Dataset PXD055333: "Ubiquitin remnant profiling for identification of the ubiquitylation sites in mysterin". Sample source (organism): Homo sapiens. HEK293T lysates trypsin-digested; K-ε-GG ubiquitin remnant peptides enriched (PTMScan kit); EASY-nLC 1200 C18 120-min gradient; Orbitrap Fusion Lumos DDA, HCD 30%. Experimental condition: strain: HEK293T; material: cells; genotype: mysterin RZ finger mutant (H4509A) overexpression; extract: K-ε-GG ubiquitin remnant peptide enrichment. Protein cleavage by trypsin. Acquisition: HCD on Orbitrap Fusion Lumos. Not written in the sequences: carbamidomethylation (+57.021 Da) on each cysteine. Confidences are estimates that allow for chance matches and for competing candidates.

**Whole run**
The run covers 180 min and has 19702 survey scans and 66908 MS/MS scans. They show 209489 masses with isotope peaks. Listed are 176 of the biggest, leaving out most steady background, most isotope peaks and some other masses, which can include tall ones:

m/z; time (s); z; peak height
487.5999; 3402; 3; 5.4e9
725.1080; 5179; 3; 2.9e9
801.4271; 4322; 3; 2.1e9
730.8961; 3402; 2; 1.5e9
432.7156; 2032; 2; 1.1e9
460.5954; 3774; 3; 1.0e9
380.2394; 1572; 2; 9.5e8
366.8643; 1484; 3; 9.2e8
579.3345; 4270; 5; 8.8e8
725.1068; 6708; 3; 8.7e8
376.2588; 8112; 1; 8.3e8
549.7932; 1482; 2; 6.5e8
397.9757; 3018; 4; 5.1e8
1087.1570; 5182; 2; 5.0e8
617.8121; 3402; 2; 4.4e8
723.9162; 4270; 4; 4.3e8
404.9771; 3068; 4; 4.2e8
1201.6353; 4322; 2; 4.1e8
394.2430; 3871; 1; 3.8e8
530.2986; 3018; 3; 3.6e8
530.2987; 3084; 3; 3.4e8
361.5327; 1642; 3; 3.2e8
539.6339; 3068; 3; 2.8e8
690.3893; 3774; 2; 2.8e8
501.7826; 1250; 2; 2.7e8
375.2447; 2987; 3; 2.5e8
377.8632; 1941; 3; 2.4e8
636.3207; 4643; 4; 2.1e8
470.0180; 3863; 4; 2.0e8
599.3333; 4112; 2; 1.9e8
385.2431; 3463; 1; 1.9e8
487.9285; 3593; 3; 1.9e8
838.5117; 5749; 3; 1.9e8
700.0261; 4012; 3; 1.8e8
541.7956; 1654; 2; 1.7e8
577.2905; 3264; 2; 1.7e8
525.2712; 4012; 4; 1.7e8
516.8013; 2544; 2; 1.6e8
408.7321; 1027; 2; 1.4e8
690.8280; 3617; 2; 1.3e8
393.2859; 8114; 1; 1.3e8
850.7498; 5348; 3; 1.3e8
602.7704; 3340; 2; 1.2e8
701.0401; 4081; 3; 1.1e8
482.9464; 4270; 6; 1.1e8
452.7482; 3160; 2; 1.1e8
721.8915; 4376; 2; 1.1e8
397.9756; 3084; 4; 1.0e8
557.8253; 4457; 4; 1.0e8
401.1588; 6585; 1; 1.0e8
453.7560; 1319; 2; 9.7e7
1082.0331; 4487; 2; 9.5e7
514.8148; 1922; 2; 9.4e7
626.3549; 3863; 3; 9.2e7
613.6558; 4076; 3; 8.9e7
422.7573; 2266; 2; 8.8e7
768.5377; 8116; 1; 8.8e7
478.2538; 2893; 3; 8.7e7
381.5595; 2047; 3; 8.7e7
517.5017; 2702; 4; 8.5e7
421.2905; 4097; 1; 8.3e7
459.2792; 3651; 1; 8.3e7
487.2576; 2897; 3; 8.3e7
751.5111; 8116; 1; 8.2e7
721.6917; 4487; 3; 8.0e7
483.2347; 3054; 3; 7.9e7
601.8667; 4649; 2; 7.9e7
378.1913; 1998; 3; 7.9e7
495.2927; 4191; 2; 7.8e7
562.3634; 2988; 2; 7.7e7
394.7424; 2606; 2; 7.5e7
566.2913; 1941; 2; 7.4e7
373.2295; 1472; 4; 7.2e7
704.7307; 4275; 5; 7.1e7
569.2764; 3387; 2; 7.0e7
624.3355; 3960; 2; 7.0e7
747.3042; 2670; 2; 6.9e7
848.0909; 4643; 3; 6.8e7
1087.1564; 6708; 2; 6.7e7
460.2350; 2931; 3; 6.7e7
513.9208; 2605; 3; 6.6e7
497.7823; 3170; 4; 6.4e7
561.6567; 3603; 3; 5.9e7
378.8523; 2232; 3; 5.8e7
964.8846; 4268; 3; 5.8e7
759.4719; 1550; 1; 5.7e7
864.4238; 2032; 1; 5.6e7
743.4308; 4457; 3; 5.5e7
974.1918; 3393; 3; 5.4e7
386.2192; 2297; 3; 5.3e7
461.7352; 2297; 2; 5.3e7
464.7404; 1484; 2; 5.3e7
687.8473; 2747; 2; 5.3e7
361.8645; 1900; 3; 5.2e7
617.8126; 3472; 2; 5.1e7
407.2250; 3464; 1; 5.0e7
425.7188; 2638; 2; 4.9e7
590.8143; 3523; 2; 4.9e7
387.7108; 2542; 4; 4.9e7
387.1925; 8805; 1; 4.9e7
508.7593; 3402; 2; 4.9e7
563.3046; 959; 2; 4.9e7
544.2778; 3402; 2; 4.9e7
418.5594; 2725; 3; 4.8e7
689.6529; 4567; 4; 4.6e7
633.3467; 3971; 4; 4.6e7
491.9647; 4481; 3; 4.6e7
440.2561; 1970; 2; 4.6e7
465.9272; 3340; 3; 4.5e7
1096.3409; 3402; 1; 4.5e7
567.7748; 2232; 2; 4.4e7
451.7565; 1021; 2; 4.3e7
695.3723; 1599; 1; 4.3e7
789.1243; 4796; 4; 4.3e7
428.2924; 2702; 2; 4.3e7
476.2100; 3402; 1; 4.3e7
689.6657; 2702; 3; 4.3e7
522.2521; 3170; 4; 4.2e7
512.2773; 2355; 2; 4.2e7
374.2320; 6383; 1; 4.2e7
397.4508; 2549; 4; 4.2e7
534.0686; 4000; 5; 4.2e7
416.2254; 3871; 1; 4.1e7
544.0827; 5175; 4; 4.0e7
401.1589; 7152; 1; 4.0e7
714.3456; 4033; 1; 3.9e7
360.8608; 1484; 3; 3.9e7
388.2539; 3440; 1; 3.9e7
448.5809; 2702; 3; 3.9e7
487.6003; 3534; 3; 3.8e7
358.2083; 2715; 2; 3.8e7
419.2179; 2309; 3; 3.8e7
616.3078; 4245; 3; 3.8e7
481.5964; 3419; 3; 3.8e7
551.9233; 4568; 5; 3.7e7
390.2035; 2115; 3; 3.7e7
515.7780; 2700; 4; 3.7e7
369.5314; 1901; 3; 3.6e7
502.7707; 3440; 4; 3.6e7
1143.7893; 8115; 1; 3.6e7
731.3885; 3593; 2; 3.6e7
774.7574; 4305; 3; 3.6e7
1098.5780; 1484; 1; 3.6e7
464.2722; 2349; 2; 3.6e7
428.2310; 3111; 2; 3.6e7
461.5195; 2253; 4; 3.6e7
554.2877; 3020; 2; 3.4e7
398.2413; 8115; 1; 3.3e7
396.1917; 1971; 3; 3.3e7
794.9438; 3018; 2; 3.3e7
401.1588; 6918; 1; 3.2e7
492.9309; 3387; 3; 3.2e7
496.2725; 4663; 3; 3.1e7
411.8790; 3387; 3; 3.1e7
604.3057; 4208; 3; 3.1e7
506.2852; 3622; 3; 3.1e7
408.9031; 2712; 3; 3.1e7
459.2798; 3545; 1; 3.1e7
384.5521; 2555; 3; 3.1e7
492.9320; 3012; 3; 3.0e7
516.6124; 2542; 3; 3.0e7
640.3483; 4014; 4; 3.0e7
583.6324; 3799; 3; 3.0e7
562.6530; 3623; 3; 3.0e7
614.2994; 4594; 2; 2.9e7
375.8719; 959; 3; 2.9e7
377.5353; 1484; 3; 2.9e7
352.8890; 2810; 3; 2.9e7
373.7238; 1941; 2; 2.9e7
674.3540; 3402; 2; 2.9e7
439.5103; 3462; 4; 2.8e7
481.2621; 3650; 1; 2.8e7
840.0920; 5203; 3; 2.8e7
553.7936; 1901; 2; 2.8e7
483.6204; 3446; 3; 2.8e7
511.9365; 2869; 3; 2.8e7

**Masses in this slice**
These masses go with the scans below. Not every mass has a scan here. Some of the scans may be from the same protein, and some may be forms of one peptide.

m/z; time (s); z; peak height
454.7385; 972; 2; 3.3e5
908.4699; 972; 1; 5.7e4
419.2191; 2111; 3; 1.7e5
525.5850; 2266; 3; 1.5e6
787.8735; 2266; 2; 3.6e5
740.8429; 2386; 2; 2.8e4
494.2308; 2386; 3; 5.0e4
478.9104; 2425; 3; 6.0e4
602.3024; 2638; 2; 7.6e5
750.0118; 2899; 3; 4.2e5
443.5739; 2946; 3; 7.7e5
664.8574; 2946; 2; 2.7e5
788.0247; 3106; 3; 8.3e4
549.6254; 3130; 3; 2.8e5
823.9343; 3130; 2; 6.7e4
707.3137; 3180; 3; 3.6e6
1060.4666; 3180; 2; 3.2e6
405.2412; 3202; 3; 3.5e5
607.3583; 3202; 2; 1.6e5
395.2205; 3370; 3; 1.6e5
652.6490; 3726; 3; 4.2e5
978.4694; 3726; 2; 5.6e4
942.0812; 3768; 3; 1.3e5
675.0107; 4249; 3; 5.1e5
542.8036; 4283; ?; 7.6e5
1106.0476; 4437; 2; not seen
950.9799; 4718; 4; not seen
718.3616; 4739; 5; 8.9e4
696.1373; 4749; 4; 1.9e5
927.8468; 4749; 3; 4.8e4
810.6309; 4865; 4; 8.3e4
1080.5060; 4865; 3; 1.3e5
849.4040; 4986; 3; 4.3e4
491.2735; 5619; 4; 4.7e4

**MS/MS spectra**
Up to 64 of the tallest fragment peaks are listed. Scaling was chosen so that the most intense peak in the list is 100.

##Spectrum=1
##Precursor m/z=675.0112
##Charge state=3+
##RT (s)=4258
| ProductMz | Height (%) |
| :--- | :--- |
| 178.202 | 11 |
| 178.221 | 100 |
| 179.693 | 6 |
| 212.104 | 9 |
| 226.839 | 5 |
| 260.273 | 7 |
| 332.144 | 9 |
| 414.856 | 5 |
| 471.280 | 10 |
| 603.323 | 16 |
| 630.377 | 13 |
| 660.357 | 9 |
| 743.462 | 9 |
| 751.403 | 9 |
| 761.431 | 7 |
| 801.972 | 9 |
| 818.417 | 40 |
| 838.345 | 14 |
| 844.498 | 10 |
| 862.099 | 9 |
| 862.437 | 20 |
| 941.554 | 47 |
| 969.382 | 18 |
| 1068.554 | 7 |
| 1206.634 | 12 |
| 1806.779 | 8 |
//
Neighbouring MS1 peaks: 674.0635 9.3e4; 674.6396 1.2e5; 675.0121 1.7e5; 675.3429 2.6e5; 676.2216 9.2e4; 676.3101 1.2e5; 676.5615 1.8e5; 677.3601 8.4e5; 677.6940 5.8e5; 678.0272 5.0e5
First choice: GHGEWAEAMLPTLGK[GG]VGR
Confidence: good
Source protein: E3 ubiquitin-protein ligase MIB1 (MIB1, Q86YT6)
Ion assignments: y8++ 471.280, y5 630.377, y6 743.462, b8 838.345, y7 844.498, y8 941.554, b9 969.382

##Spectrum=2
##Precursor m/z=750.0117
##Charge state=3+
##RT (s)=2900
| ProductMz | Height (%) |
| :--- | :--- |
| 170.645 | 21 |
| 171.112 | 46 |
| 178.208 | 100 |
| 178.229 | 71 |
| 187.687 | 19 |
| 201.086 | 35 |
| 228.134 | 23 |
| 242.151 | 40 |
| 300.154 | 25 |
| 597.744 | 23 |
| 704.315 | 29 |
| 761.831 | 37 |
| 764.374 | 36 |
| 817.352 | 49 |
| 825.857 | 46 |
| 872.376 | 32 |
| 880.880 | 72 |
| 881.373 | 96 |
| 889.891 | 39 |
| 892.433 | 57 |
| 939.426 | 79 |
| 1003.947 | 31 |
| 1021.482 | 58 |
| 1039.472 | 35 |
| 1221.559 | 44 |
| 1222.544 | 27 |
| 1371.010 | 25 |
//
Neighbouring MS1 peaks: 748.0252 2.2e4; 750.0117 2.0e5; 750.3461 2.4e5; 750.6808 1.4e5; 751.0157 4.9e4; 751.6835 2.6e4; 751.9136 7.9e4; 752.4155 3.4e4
First choice: GLAEVQQDGEAEEGATSDGEKK
Confidence: firm
Source protein: A-kinase anchor protein 12 (AKAP12, Q02952)
Ion assignments: b2 171.112, internal-AE 201.086, internal-VQ 228.134, b3 242.151, internal-AEV 300.154, y14++ 704.315, y15++ 761.831, y7 764.374, y16-NH3++ 817.352, y16++ 825.857, y17-H2O++ 880.880, y17-NH3++ 881.373, y17++ 889.891, y9 892.433, y18++ 939.426, y19++ 1003.947, y10 1021.482, y20++ 1039.472, y12 1221.559

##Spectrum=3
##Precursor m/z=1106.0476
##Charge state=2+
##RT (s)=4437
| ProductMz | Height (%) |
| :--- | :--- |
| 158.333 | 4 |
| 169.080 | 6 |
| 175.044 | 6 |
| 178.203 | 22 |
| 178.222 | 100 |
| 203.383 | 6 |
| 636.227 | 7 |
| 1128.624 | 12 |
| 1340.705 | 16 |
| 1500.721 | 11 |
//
First choice: GQSPLDLCPDPNLCK[GG]ALAK
Confidence: tentative
Source protein: E3 ubiquitin-protein ligase MIB1 (MIB1, Q86YT6), if the peptide is right
Ion assignments: y9 1128.624, y11 1340.705, y12 1500.721

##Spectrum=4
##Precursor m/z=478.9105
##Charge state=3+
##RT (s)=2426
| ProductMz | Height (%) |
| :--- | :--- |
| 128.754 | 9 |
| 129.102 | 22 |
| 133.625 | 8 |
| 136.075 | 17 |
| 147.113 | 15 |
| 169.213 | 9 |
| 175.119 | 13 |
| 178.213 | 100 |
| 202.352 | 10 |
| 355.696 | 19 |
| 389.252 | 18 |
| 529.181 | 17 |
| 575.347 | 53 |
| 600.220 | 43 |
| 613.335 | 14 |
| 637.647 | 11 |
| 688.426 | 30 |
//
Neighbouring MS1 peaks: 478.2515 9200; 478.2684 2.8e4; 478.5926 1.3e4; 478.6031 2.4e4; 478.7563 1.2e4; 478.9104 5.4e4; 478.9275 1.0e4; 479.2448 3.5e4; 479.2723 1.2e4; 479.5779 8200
First choice: HSSGCAFLSVK[GG]K
Confidence: firm
Source protein: Baculoviral IAP repeat-containing protein 5 (BIRC5, O15392)
Ion assignments: y1-H2O 129.102, y1 147.113, y2 389.252, b5 529.181, y4 575.347, b6 600.220, y5 688.426

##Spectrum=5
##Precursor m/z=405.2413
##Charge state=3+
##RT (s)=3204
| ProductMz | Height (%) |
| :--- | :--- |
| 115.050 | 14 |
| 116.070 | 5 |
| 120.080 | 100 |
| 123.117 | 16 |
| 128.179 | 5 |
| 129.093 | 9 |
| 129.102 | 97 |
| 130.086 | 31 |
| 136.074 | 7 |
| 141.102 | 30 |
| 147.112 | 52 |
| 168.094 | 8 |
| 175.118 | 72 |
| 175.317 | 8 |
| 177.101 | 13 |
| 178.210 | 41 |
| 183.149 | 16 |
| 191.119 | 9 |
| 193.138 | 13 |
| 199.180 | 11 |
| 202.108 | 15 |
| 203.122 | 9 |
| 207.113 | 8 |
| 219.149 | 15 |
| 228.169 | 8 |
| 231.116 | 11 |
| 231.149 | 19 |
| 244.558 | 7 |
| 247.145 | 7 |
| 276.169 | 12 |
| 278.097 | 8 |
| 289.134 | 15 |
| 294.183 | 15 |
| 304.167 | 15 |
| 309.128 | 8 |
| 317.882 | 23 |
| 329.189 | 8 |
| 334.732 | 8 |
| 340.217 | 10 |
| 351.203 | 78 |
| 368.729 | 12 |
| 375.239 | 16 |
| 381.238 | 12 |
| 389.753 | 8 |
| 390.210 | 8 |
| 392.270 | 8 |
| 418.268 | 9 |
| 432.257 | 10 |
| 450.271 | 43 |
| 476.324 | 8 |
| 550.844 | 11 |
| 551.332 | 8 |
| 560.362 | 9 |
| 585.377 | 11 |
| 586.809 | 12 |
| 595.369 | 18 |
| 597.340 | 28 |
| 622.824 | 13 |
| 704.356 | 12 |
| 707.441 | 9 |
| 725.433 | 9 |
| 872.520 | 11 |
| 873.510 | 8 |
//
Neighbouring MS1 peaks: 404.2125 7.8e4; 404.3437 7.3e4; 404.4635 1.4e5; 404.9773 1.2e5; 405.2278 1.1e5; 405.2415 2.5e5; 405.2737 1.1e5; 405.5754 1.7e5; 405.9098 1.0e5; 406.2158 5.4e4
First choice: KVFK[GG]FVGFK
Confidence: good
Alternatives: K[GG]VFKFVGFK [speculative]
Source protein: A-kinase anchor protein 12 (AKAP12, Q02952)
Ion assignments (top candidate): Imm-F 120.080, y1-H2O 129.102, y1-NH3 130.086, y1 147.112, b2 228.169, y2-H2O 276.169, y2 294.183, internal-FVG 304.167, y3 351.203, b3 375.239, b6++ 432.257, y4 450.271, y5 597.340

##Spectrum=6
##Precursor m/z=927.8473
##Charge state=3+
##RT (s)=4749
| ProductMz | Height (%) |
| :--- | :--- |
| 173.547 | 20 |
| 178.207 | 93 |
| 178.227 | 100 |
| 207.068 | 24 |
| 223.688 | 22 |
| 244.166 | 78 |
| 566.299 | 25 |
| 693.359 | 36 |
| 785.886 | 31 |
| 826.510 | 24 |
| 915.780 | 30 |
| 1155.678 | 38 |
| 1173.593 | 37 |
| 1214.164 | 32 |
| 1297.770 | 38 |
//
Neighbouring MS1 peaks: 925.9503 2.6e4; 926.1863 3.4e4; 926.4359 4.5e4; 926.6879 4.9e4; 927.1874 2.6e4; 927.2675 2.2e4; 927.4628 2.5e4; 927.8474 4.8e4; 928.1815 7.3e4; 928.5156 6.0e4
First choice: LIQPDHPQISQQVAASLEK[GG]NLIPK
Confidence: good
Source protein: Probable E3 ubiquitin-protein ligase HERC4 (HERC4, Q5GLZ8)
Ion assignments: y2 244.166, b12++ 693.359, y6 826.510, y9 1155.678, y21++ 1214.164, y11 1297.770

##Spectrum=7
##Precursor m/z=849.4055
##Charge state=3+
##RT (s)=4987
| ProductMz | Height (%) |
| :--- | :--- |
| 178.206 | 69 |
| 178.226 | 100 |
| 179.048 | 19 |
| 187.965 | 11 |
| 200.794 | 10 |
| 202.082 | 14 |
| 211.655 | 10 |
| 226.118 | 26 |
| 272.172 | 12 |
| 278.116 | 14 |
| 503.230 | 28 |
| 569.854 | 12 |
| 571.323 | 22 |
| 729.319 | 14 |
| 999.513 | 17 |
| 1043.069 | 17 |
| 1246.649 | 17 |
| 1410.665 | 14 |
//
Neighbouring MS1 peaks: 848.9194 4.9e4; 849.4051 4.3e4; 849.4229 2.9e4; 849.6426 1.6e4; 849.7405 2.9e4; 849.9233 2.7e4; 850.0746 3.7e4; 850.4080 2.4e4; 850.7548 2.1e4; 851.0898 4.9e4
First choice: QDAFLLSK[GG]GLQVGGCEPEPQVC
Confidence: tentative
Source protein: Thimet oligopeptidase (THOP1, P52888), if the peptide is right
Ion assignments: y1 179.048, y2 278.116, y4 503.230, y6 729.319, b8-H2O 999.513

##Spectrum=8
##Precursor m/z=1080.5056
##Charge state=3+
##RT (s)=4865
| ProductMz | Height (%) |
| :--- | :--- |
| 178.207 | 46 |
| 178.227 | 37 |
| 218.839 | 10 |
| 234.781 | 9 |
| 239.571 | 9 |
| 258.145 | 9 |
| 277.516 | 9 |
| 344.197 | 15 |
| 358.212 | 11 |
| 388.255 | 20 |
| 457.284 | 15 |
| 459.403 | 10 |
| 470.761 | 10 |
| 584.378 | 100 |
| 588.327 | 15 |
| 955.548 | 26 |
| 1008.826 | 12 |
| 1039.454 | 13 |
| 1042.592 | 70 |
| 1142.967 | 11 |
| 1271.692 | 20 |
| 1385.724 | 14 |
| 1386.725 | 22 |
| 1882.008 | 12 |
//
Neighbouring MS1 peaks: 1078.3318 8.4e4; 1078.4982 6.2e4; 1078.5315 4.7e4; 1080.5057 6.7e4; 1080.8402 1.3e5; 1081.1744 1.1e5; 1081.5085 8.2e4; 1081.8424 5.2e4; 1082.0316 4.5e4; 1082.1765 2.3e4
First choice: VPFIMCCGGK[GG]SSEDATDDISSGNIPVLQK
Confidence: good
Source protein: E3 ubiquitin-protein ligase MIB1 (MIB1, Q86YT6)
Ion assignments: y2-NH3 258.145, b3 344.197, internal-PFI 358.212, y3 388.255, b4 457.284, y5 584.378, b5 588.327, y9 955.548, y10 1042.592, b20++ 1142.967, y13 1385.724, y13 iso1 1386.725

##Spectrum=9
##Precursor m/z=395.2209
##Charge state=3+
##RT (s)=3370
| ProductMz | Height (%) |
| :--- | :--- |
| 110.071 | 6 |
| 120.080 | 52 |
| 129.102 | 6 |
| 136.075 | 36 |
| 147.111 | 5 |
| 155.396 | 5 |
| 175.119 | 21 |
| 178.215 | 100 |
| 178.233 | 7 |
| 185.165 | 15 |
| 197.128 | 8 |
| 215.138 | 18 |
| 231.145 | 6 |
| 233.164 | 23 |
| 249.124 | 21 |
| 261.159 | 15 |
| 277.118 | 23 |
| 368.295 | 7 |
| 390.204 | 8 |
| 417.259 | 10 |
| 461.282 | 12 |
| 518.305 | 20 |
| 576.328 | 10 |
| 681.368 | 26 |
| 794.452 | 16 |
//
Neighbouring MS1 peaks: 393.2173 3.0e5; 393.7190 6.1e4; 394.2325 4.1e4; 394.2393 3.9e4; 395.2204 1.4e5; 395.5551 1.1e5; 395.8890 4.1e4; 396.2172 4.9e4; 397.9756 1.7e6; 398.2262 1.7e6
First choice: LFELYTK[GG]R
Confidence: firm
Source protein: Putative E3 ubiquitin-protein ligase UBR7 (UBR7, Q8N806)
Ion assignments: Imm-F 120.080, Imm-Y 136.075, y1 175.119, a2 233.164, internal-FE-CO 249.124, b2 261.159, internal-FE 277.118, b3 390.204, y2 417.259, y3 518.305, y4 681.368, y5 794.452

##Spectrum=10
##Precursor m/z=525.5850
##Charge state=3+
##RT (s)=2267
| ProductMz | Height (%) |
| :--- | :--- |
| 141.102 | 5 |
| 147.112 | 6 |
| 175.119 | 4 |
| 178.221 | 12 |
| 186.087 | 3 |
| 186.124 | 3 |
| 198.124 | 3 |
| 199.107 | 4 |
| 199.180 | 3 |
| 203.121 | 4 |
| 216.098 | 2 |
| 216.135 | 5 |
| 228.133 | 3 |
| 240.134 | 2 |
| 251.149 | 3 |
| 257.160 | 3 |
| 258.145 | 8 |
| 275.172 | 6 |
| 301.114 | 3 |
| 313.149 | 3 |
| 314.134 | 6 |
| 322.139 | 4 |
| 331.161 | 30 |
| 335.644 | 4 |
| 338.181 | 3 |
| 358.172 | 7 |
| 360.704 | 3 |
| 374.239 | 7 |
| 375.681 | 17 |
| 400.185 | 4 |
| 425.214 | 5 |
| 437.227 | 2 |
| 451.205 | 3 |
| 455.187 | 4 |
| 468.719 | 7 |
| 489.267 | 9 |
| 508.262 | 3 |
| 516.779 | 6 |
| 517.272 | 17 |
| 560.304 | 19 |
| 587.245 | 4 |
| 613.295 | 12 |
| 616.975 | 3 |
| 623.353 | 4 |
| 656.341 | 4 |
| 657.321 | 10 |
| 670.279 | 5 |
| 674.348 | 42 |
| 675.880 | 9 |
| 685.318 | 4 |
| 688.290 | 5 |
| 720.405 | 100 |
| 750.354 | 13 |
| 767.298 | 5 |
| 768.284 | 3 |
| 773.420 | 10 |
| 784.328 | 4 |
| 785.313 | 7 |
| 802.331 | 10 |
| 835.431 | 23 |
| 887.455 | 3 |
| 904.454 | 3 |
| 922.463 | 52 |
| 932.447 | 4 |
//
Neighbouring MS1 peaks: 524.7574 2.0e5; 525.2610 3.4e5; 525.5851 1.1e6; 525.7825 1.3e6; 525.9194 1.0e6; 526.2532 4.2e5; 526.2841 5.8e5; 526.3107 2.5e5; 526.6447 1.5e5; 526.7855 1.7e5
First choice: DK[GG]DNTNVNADVQK
Confidence: firm
Source protein: E3 ubiquitin-protein ligase MIB1 (MIB1, Q86YT6)
Ion assignments: y1 147.112, y2-H2O 257.160, y2-NH3 258.145, y2 275.172, internal-NAD 301.114, b5-H2O++ 335.644, b2 358.172, y3 374.239, internal-VNAD 400.185, b7++ 451.205, b3-H2O 455.187, y4 489.267, y5 560.304, b4 587.245, y6-H2O 656.341, y6-NH3 657.321, b5-H2O 670.279, y6 674.348, b5 688.290, y7 773.420, b6-H2O 784.328, b6-NH3 785.313, b6 802.331, y8 887.455
Probable second peptide in the scan: KSDPVVSYR (2+, m/z 525.78): y1 175.119, b2 216.135, b3 331.161, y2 338.181, y3 425.214, y5 623.353, y6 720.405, y7 835.431, y8 922.463

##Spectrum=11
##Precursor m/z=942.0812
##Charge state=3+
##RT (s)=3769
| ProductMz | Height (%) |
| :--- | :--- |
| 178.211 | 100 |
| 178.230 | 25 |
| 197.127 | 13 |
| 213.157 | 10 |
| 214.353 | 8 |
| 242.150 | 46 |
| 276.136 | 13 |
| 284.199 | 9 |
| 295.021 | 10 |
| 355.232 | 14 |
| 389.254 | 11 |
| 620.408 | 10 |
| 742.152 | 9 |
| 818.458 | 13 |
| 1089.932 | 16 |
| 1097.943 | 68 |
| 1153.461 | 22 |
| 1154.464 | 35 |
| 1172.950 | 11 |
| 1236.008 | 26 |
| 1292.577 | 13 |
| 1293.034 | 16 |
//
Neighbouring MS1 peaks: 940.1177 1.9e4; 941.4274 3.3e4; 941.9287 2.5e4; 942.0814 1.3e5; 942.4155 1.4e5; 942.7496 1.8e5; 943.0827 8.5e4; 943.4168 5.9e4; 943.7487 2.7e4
First choice: AAVLFQPCGHMCACENCANLMK[GG]K
Confidence: tentative
Source protein: E3 ubiquitin-protein ligase MIB1 (MIB1, Q86YT6), if the peptide is right
Ion assignments: b3 242.150, internal-AVL 284.199, b4 355.232, y2 389.254, y6 818.458, y17++ 1097.943, y18-NH3++ 1153.461

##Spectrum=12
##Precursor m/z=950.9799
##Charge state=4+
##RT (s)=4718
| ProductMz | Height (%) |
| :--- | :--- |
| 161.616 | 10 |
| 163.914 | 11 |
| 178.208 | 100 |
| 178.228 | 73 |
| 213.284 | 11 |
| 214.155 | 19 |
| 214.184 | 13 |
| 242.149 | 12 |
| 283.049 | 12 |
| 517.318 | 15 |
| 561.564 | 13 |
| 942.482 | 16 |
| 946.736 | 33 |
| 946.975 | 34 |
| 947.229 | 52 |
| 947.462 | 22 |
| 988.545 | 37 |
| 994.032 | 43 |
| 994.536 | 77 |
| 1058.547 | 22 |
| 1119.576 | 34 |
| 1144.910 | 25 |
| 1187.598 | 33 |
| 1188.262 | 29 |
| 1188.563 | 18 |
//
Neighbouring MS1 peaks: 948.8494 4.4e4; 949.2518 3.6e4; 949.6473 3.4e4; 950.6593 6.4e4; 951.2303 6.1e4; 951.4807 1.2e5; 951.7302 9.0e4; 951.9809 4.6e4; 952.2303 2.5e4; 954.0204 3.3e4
First choice: QLQDMQDVGKVDAAWEPSK[GG]NTLIMGLGTQGAEKK
Confidence: tentative
Source protein: E3 ubiquitin-protein ligase MIB1 (MIB1, Q86YT6), if the peptide is right
Ion assignments: a2 214.155, b2 242.149, y10 988.545, y18++ 994.032, y18++ iso1 994.536, y19++ 1058.547, y11 1119.576

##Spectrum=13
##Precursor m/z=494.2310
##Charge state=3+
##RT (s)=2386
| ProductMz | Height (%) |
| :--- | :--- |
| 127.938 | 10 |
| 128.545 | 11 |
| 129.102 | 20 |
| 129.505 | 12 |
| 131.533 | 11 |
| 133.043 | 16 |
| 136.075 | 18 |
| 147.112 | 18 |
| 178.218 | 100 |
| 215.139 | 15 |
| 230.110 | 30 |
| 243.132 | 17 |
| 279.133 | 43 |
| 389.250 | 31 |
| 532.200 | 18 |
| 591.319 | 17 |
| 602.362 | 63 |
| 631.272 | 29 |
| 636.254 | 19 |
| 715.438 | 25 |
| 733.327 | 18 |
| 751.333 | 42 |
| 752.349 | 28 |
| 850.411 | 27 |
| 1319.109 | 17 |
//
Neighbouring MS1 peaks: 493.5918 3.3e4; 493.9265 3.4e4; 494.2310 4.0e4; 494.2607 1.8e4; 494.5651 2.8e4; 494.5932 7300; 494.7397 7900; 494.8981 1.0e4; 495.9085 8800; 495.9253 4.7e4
First choice: IEECVVCSDK[GG]K
Confidence: firm
Source protein: E3 ubiquitin-protein ligase MIB1 (MIB1, Q86YT6)
Ion assignments: y1-H2O 129.102, Imm-C(cam) 133.043, y1 147.112, a2 215.139, b2 243.132, y2 389.250, b4 532.200, y4 591.319, b5 631.272, y5-H2O 733.327, y5 751.333, y6 850.411

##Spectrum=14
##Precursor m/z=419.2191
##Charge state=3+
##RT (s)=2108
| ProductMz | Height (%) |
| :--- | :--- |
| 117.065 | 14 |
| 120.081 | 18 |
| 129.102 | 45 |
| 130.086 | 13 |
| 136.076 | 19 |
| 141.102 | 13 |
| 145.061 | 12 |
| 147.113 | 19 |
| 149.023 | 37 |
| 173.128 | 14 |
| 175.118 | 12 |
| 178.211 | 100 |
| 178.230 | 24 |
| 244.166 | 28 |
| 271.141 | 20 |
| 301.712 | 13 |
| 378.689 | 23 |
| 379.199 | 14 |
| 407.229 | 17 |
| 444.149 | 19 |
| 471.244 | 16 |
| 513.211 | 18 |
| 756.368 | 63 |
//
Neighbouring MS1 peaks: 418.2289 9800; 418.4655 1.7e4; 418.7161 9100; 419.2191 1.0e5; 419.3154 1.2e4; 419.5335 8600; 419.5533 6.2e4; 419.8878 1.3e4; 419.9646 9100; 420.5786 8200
First choice: GSLK[GG]PHDYPK
Confidence: firm
Source protein: Phytanoyl-CoA dioxygenase, peroxisomal (PHYH, O14832)
Ion assignments: a2 117.065, y1-H2O 129.102, y1-NH3 130.086, Imm-Y 136.076, b2 145.061, y1 147.113, y2 244.166, y6++ 378.689, y3 407.229, internal-PHDY 513.211, y6 756.368

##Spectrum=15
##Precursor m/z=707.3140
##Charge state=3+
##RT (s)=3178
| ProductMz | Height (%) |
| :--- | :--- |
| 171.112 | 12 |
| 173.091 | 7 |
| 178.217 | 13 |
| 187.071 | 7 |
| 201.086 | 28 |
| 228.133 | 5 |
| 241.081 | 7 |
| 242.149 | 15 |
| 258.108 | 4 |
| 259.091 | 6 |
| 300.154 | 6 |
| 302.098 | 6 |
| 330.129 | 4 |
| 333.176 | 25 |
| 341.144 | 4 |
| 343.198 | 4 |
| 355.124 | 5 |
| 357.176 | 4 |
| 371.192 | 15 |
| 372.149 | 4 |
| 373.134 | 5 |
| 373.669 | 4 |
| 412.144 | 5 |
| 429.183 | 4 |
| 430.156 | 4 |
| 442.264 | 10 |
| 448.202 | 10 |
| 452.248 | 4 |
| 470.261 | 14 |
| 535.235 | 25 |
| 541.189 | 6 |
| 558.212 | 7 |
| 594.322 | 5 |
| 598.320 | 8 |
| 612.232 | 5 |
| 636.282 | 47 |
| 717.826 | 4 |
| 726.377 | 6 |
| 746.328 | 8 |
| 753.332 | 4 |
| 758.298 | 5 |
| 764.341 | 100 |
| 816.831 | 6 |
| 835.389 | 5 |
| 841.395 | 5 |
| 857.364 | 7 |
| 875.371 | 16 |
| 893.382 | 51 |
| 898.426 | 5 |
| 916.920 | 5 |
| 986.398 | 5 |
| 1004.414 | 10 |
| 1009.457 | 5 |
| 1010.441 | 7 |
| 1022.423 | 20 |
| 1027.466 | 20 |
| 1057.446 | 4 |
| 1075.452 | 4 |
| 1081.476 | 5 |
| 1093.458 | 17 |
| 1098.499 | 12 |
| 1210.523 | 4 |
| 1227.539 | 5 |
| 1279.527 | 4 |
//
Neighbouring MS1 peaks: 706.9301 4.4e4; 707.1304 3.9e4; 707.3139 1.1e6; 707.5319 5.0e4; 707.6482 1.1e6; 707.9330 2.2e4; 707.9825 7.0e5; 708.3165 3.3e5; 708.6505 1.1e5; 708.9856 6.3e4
Against scan 2, this peptide measures about 128.09 Da lighter. Recurring here: that scan's b2 and b3. Shifted by that mass, divided by the ion's charge: scan 2's y7 to 636.282 (y6 here), y9 to 764.341 (y8 here), y10 to 893.382 (y9 here), y12 to 1093.458 (y11 here), y18++ to 875.371 (y17++ here).
First choice: GLAEVQQDGEAEEGATSDGEK
Confidence: firm
Source protein: A-kinase anchor protein 12 (AKAP12, Q02952)
Ion assignments: b2 171.112, internal-AT 173.091, internal-GE 187.071, internal-AE 201.086, internal-VQ 228.133, internal-EE-H2O 241.081, b3 242.149, internal-GEA 258.108, internal-EE 259.091, internal-AEV 300.154, internal-DGE 302.098, internal-EAE 330.129, y3 333.176, a4 343.198, internal-EVQ 357.176, b4 371.192, internal-QQD 372.149, internal-DGEA 373.134, y8-H2O++ 373.669, internal-QDGE 430.156, a5 442.264, y4 448.202, b5-H2O 452.248, b5 470.261, y5 535.235, b6 598.320, y6 636.282, b7 726.377, y8-H2O 746.328, y8 764.341, y16-H2O++ 816.831, b8 841.395, y17++ 875.371, y9 893.382, b9 898.426, y10-H2O 1004.414, b10-H2O 1009.457, b10-NH3 1010.441, y10 1022.423, b10 1027.466, y11-H2O 1075.452, b11-NH3 1081.476, y11 1093.458, b11 1098.499, b12-NH3 1210.523, b12 1227.539, y13 1279.527

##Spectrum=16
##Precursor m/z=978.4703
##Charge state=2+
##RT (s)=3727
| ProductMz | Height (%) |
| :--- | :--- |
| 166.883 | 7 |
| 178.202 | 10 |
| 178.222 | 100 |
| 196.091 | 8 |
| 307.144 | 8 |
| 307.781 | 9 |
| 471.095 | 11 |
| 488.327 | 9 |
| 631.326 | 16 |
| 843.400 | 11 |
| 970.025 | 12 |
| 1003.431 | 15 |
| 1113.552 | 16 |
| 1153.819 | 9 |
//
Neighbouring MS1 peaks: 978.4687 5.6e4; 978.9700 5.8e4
First choice: K[GG]GQSPLDLCPDPNLCK
Confidence: good
Source protein: E3 ubiquitin-protein ligase MIB1 (MIB1, Q86YT6)
Ion assignments: y2 307.144, y5 631.326, y7 843.400, y8 1003.431, b9 1113.552

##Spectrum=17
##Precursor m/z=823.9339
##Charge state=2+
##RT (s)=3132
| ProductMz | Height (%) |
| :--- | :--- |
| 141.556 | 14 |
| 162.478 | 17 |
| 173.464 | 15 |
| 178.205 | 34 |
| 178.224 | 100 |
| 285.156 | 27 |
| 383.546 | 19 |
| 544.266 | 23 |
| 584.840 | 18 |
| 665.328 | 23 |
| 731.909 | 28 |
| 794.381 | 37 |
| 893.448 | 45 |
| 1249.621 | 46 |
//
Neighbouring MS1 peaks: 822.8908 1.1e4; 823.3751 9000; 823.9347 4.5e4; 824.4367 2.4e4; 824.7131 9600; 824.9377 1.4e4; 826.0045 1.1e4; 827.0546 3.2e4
First choice: ANVLNK[GG]VEYAQQR
Confidence: good
Source protein: Transmembrane protein 9B (TMEM9B, Q9NQ34)
Ion assignments: b3 285.156, y5 665.328, y6 794.381, y7 893.448, y9 1249.621

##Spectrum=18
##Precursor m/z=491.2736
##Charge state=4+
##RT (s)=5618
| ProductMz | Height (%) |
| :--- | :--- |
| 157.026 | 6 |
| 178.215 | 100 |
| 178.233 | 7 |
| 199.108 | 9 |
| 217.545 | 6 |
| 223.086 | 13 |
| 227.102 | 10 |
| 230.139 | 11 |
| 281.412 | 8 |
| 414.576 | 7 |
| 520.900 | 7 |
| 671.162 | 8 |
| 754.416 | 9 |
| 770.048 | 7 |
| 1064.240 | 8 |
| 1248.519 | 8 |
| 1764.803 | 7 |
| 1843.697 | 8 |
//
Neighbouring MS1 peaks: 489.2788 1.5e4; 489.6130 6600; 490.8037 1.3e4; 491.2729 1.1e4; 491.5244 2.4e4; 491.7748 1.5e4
First choice: no reliable match

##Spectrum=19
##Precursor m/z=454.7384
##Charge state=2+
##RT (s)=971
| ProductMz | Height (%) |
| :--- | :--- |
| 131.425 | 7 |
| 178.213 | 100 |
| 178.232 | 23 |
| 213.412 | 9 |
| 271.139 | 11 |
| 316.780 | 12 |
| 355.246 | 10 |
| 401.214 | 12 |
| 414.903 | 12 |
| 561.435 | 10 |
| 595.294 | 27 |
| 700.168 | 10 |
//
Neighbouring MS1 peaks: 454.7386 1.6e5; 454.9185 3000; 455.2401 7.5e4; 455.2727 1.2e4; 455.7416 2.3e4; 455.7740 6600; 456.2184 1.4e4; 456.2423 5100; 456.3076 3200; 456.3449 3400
First choice: AK[GG]GHPER
Confidence: good
Source protein: Synaptic vesicle glycoprotein 2A (SV2A, Q7L0J3) (or a close relative)
Ion assignments: y3 401.214, y5 595.294

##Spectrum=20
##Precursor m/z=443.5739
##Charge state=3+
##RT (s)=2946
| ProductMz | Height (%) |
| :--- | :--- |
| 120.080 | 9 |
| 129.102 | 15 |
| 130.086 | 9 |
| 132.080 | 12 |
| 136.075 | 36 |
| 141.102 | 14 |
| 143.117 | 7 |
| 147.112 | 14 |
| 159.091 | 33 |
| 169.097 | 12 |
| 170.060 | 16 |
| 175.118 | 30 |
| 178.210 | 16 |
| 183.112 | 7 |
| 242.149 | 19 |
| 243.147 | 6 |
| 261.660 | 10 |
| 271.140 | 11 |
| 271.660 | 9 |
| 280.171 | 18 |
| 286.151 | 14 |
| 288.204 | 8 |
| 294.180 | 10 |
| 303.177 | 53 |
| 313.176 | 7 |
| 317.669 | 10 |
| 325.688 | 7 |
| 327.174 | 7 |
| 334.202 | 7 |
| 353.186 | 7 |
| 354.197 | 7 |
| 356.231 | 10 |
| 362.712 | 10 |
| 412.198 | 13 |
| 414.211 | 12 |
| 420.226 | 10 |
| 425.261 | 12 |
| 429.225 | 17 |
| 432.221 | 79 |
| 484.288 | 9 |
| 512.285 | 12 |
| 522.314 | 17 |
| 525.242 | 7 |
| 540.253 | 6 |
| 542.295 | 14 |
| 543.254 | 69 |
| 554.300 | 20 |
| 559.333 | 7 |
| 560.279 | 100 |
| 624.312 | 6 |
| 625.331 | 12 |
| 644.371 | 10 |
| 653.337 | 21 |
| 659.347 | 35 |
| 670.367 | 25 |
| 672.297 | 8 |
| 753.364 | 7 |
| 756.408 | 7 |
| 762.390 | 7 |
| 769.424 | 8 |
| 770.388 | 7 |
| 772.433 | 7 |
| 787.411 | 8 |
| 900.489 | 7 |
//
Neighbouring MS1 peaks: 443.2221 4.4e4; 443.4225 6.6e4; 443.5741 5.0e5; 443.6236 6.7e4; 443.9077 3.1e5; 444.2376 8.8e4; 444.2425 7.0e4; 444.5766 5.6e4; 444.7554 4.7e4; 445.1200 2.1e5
First choice: WK[GG]LQVQEQR
Confidence: firm
Source protein: Transmembrane protein 9B (TMEM9B, Q9NQ34) (or a close relative)
Ion assignments: Imm-W 159.091, y1 175.118, internal-LQ 242.149, b3++ 271.660, y2-NH3 286.151, y2 303.177, b4-NH3++ 327.174, internal-K[GG]L 356.231, b2-NH3 412.198, y3-H2O 414.211, b2 429.225, y3 432.221, internal-K[GG]LQ 484.288, y4-NH3 543.254, y4 560.279, b4-NH3 653.337, y5 659.347, b4 670.367, y6 787.411, y7 900.489

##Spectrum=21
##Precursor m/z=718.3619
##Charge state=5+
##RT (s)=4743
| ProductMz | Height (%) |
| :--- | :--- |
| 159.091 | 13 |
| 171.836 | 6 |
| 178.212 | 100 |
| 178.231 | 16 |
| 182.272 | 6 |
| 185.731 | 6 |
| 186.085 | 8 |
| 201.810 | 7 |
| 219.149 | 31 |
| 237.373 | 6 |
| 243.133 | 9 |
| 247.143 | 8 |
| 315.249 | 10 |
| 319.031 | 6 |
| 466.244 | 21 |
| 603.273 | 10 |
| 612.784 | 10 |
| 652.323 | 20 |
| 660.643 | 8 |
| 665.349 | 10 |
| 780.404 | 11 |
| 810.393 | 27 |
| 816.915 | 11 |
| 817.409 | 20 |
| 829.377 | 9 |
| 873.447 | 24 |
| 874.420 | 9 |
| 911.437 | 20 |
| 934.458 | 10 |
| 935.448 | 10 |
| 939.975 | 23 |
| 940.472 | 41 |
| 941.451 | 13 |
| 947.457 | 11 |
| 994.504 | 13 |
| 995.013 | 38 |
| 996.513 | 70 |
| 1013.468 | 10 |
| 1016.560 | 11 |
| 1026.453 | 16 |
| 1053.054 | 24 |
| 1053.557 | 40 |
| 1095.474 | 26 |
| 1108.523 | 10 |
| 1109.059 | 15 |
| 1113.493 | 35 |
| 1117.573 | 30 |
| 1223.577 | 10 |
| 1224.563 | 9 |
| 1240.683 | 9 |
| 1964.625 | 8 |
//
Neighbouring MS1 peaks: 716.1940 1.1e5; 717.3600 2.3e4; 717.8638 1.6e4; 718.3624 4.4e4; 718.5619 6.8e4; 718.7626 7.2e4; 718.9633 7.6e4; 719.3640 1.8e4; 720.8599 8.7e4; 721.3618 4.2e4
First choice: VFSVTHIK[GG]TIHQEDELIEIQSDTGTWYQR
Confidence: good
Source protein: Synaptic vesicle glycoprotein 2A (SV2A, Q7L0J3)
Ion assignments: Imm-W 159.091, a2 219.149, internal-EL 243.133, b2 247.143, y3 466.244, y4 652.323, y6 810.393, y7 911.437, y22+++ 935.448, b15++ 939.975, b15++ iso1 940.472, b16++ 996.513, y8 1026.453, b17++ 1053.054, b17++ iso1 1053.557, y9-H2O 1095.474, b18-NH3++ 1109.059, y9 1113.493, b18++ 1117.573, b10 1240.683

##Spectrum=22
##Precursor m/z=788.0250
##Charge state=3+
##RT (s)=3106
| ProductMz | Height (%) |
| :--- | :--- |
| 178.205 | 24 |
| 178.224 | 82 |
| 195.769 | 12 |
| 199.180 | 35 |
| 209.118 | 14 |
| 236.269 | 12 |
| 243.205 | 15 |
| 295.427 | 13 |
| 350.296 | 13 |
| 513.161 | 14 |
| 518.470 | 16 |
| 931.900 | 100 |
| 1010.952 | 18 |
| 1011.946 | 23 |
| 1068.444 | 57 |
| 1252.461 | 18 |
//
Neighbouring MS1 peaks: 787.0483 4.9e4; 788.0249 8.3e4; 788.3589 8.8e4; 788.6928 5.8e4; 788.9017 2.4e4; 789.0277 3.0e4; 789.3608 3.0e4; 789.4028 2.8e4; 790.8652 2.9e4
First choice: ILDSAPTGIK[GG]HDGTMCDTCR
Confidence: tentative
Source protein: E3 ubiquitin-protein ligase MIB1 (MIB1, Q86YT6), if the peptide is right
Ion assignments: a2 199.180, y15++ 931.900, y17++ 1010.952, y18++ 1068.444, y10 1252.461

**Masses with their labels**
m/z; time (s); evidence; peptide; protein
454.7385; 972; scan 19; AK[GG]GHPER; SV2A (or a close relative)
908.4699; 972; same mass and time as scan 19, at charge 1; AK[GG]GHPER; SV2A (or a close relative)
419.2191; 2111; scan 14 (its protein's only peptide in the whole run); GSLK[GG]PHDYPK; PHYH (rests on one peptide)
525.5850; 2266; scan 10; DK[GG]DNTNVNADVQK; MIB1
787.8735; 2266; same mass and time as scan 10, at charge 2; DK[GG]DNTNVNADVQK; MIB1
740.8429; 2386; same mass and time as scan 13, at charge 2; IEECVVCSDK[GG]K; MIB1
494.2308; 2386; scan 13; IEECVVCSDK[GG]K; MIB1
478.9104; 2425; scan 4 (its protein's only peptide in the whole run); HSSGCAFLSVK[GG]K; BIRC5 (rests on one peptide)
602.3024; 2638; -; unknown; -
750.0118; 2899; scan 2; GLAEVQQDGEAEEGATSDGEKK; AKAP12
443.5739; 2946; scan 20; WK[GG]LQVQEQR; TMEM9B (or a close relative)
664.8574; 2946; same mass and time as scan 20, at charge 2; WK[GG]LQVQEQR; TMEM9B (or a close relative)
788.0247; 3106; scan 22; ILDSAPTGIK[GG]HDGTMCDTCR (uncertain); MIB1, if the peptide is right
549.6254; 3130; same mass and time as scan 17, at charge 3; ANVLNK[GG]VEYAQQR; TMEM9B
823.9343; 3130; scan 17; ANVLNK[GG]VEYAQQR; TMEM9B
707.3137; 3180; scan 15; GLAEVQQDGEAEEGATSDGEK; AKAP12
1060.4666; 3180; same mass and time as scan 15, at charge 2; GLAEVQQDGEAEEGATSDGEK; AKAP12
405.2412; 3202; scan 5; KVFK[GG]FVGFK (site uncertain); AKAP12
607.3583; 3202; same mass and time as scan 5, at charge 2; KVFK[GG]FVGFK (site uncertain); AKAP12
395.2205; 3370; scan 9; LFELYTK[GG]R; UBR7
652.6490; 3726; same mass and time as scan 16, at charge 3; K[GG]GQSPLDLCPDPNLCK; MIB1
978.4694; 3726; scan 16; K[GG]GQSPLDLCPDPNLCK; MIB1
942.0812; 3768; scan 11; AAVLFQPCGHMCACENCANLMK[GG]K (uncertain); MIB1, if the peptide is right
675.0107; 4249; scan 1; GHGEWAEAMLPTLGK[GG]VGR; MIB1
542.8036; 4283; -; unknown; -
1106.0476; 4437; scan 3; GQSPLDLCPDPNLCK[GG]ALAK (uncertain); MIB1, if the peptide is right
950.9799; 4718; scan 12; QLQDMQDVGKVDAAWEPSK[GG]NTLIMGLGTQGAEKK (uncertain); MIB1, if the peptide is right
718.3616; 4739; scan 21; VFSVTHIK[GG]TIHQEDELIEIQSDTGTWYQR; SV2A
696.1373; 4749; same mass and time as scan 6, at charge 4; LIQPDHPQISQQVAASLEK[GG]NLIPK; HERC4
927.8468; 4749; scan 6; LIQPDHPQISQQVAASLEK[GG]NLIPK; HERC4
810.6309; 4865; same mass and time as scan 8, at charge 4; VPFIMCCGGK[GG]SSEDATDDISSGNIPVLQK; MIB1
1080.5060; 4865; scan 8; VPFIMCCGGK[GG]SSEDATDDISSGNIPVLQK; MIB1
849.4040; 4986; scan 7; QDAFLLSK[GG]GLQVGGCEPEPQVC (uncertain); THOP1, if the peptide is right
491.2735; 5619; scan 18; unknown; -

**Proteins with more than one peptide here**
- Scans 1, 8, 10, 13 and 16: 5 peptides of E3 ubiquitin-protein ligase MIB1 (MIB1, Q86YT6). These scans cover residues 354-371, 772-787, 863-873 and 908-949 of its 1006 residues. Scans 3, 11, 12 and 22 may belong here too.
- Scans 2, 5 and 15: 3 peptides of A-kinase anchor protein 12 (AKAP12, Q02952). These scans cover residues 174-182 and 582-603 of its 1782 residues.
- Scans 17 and 20: 2 peptides of Transmembrane protein 9B (TMEM9B, Q9NQ34). These scans cover residues 166-187 of its 198 residues. 1 of the peptides could also come from a close relative.
- Scans 19 and 21: 2 peptides of Synaptic vesicle glycoprotein 2A (SV2A, Q7L0J3). These scans cover residues 384-419 of its 742 residues. 1 of the peptides could also come from a close relative.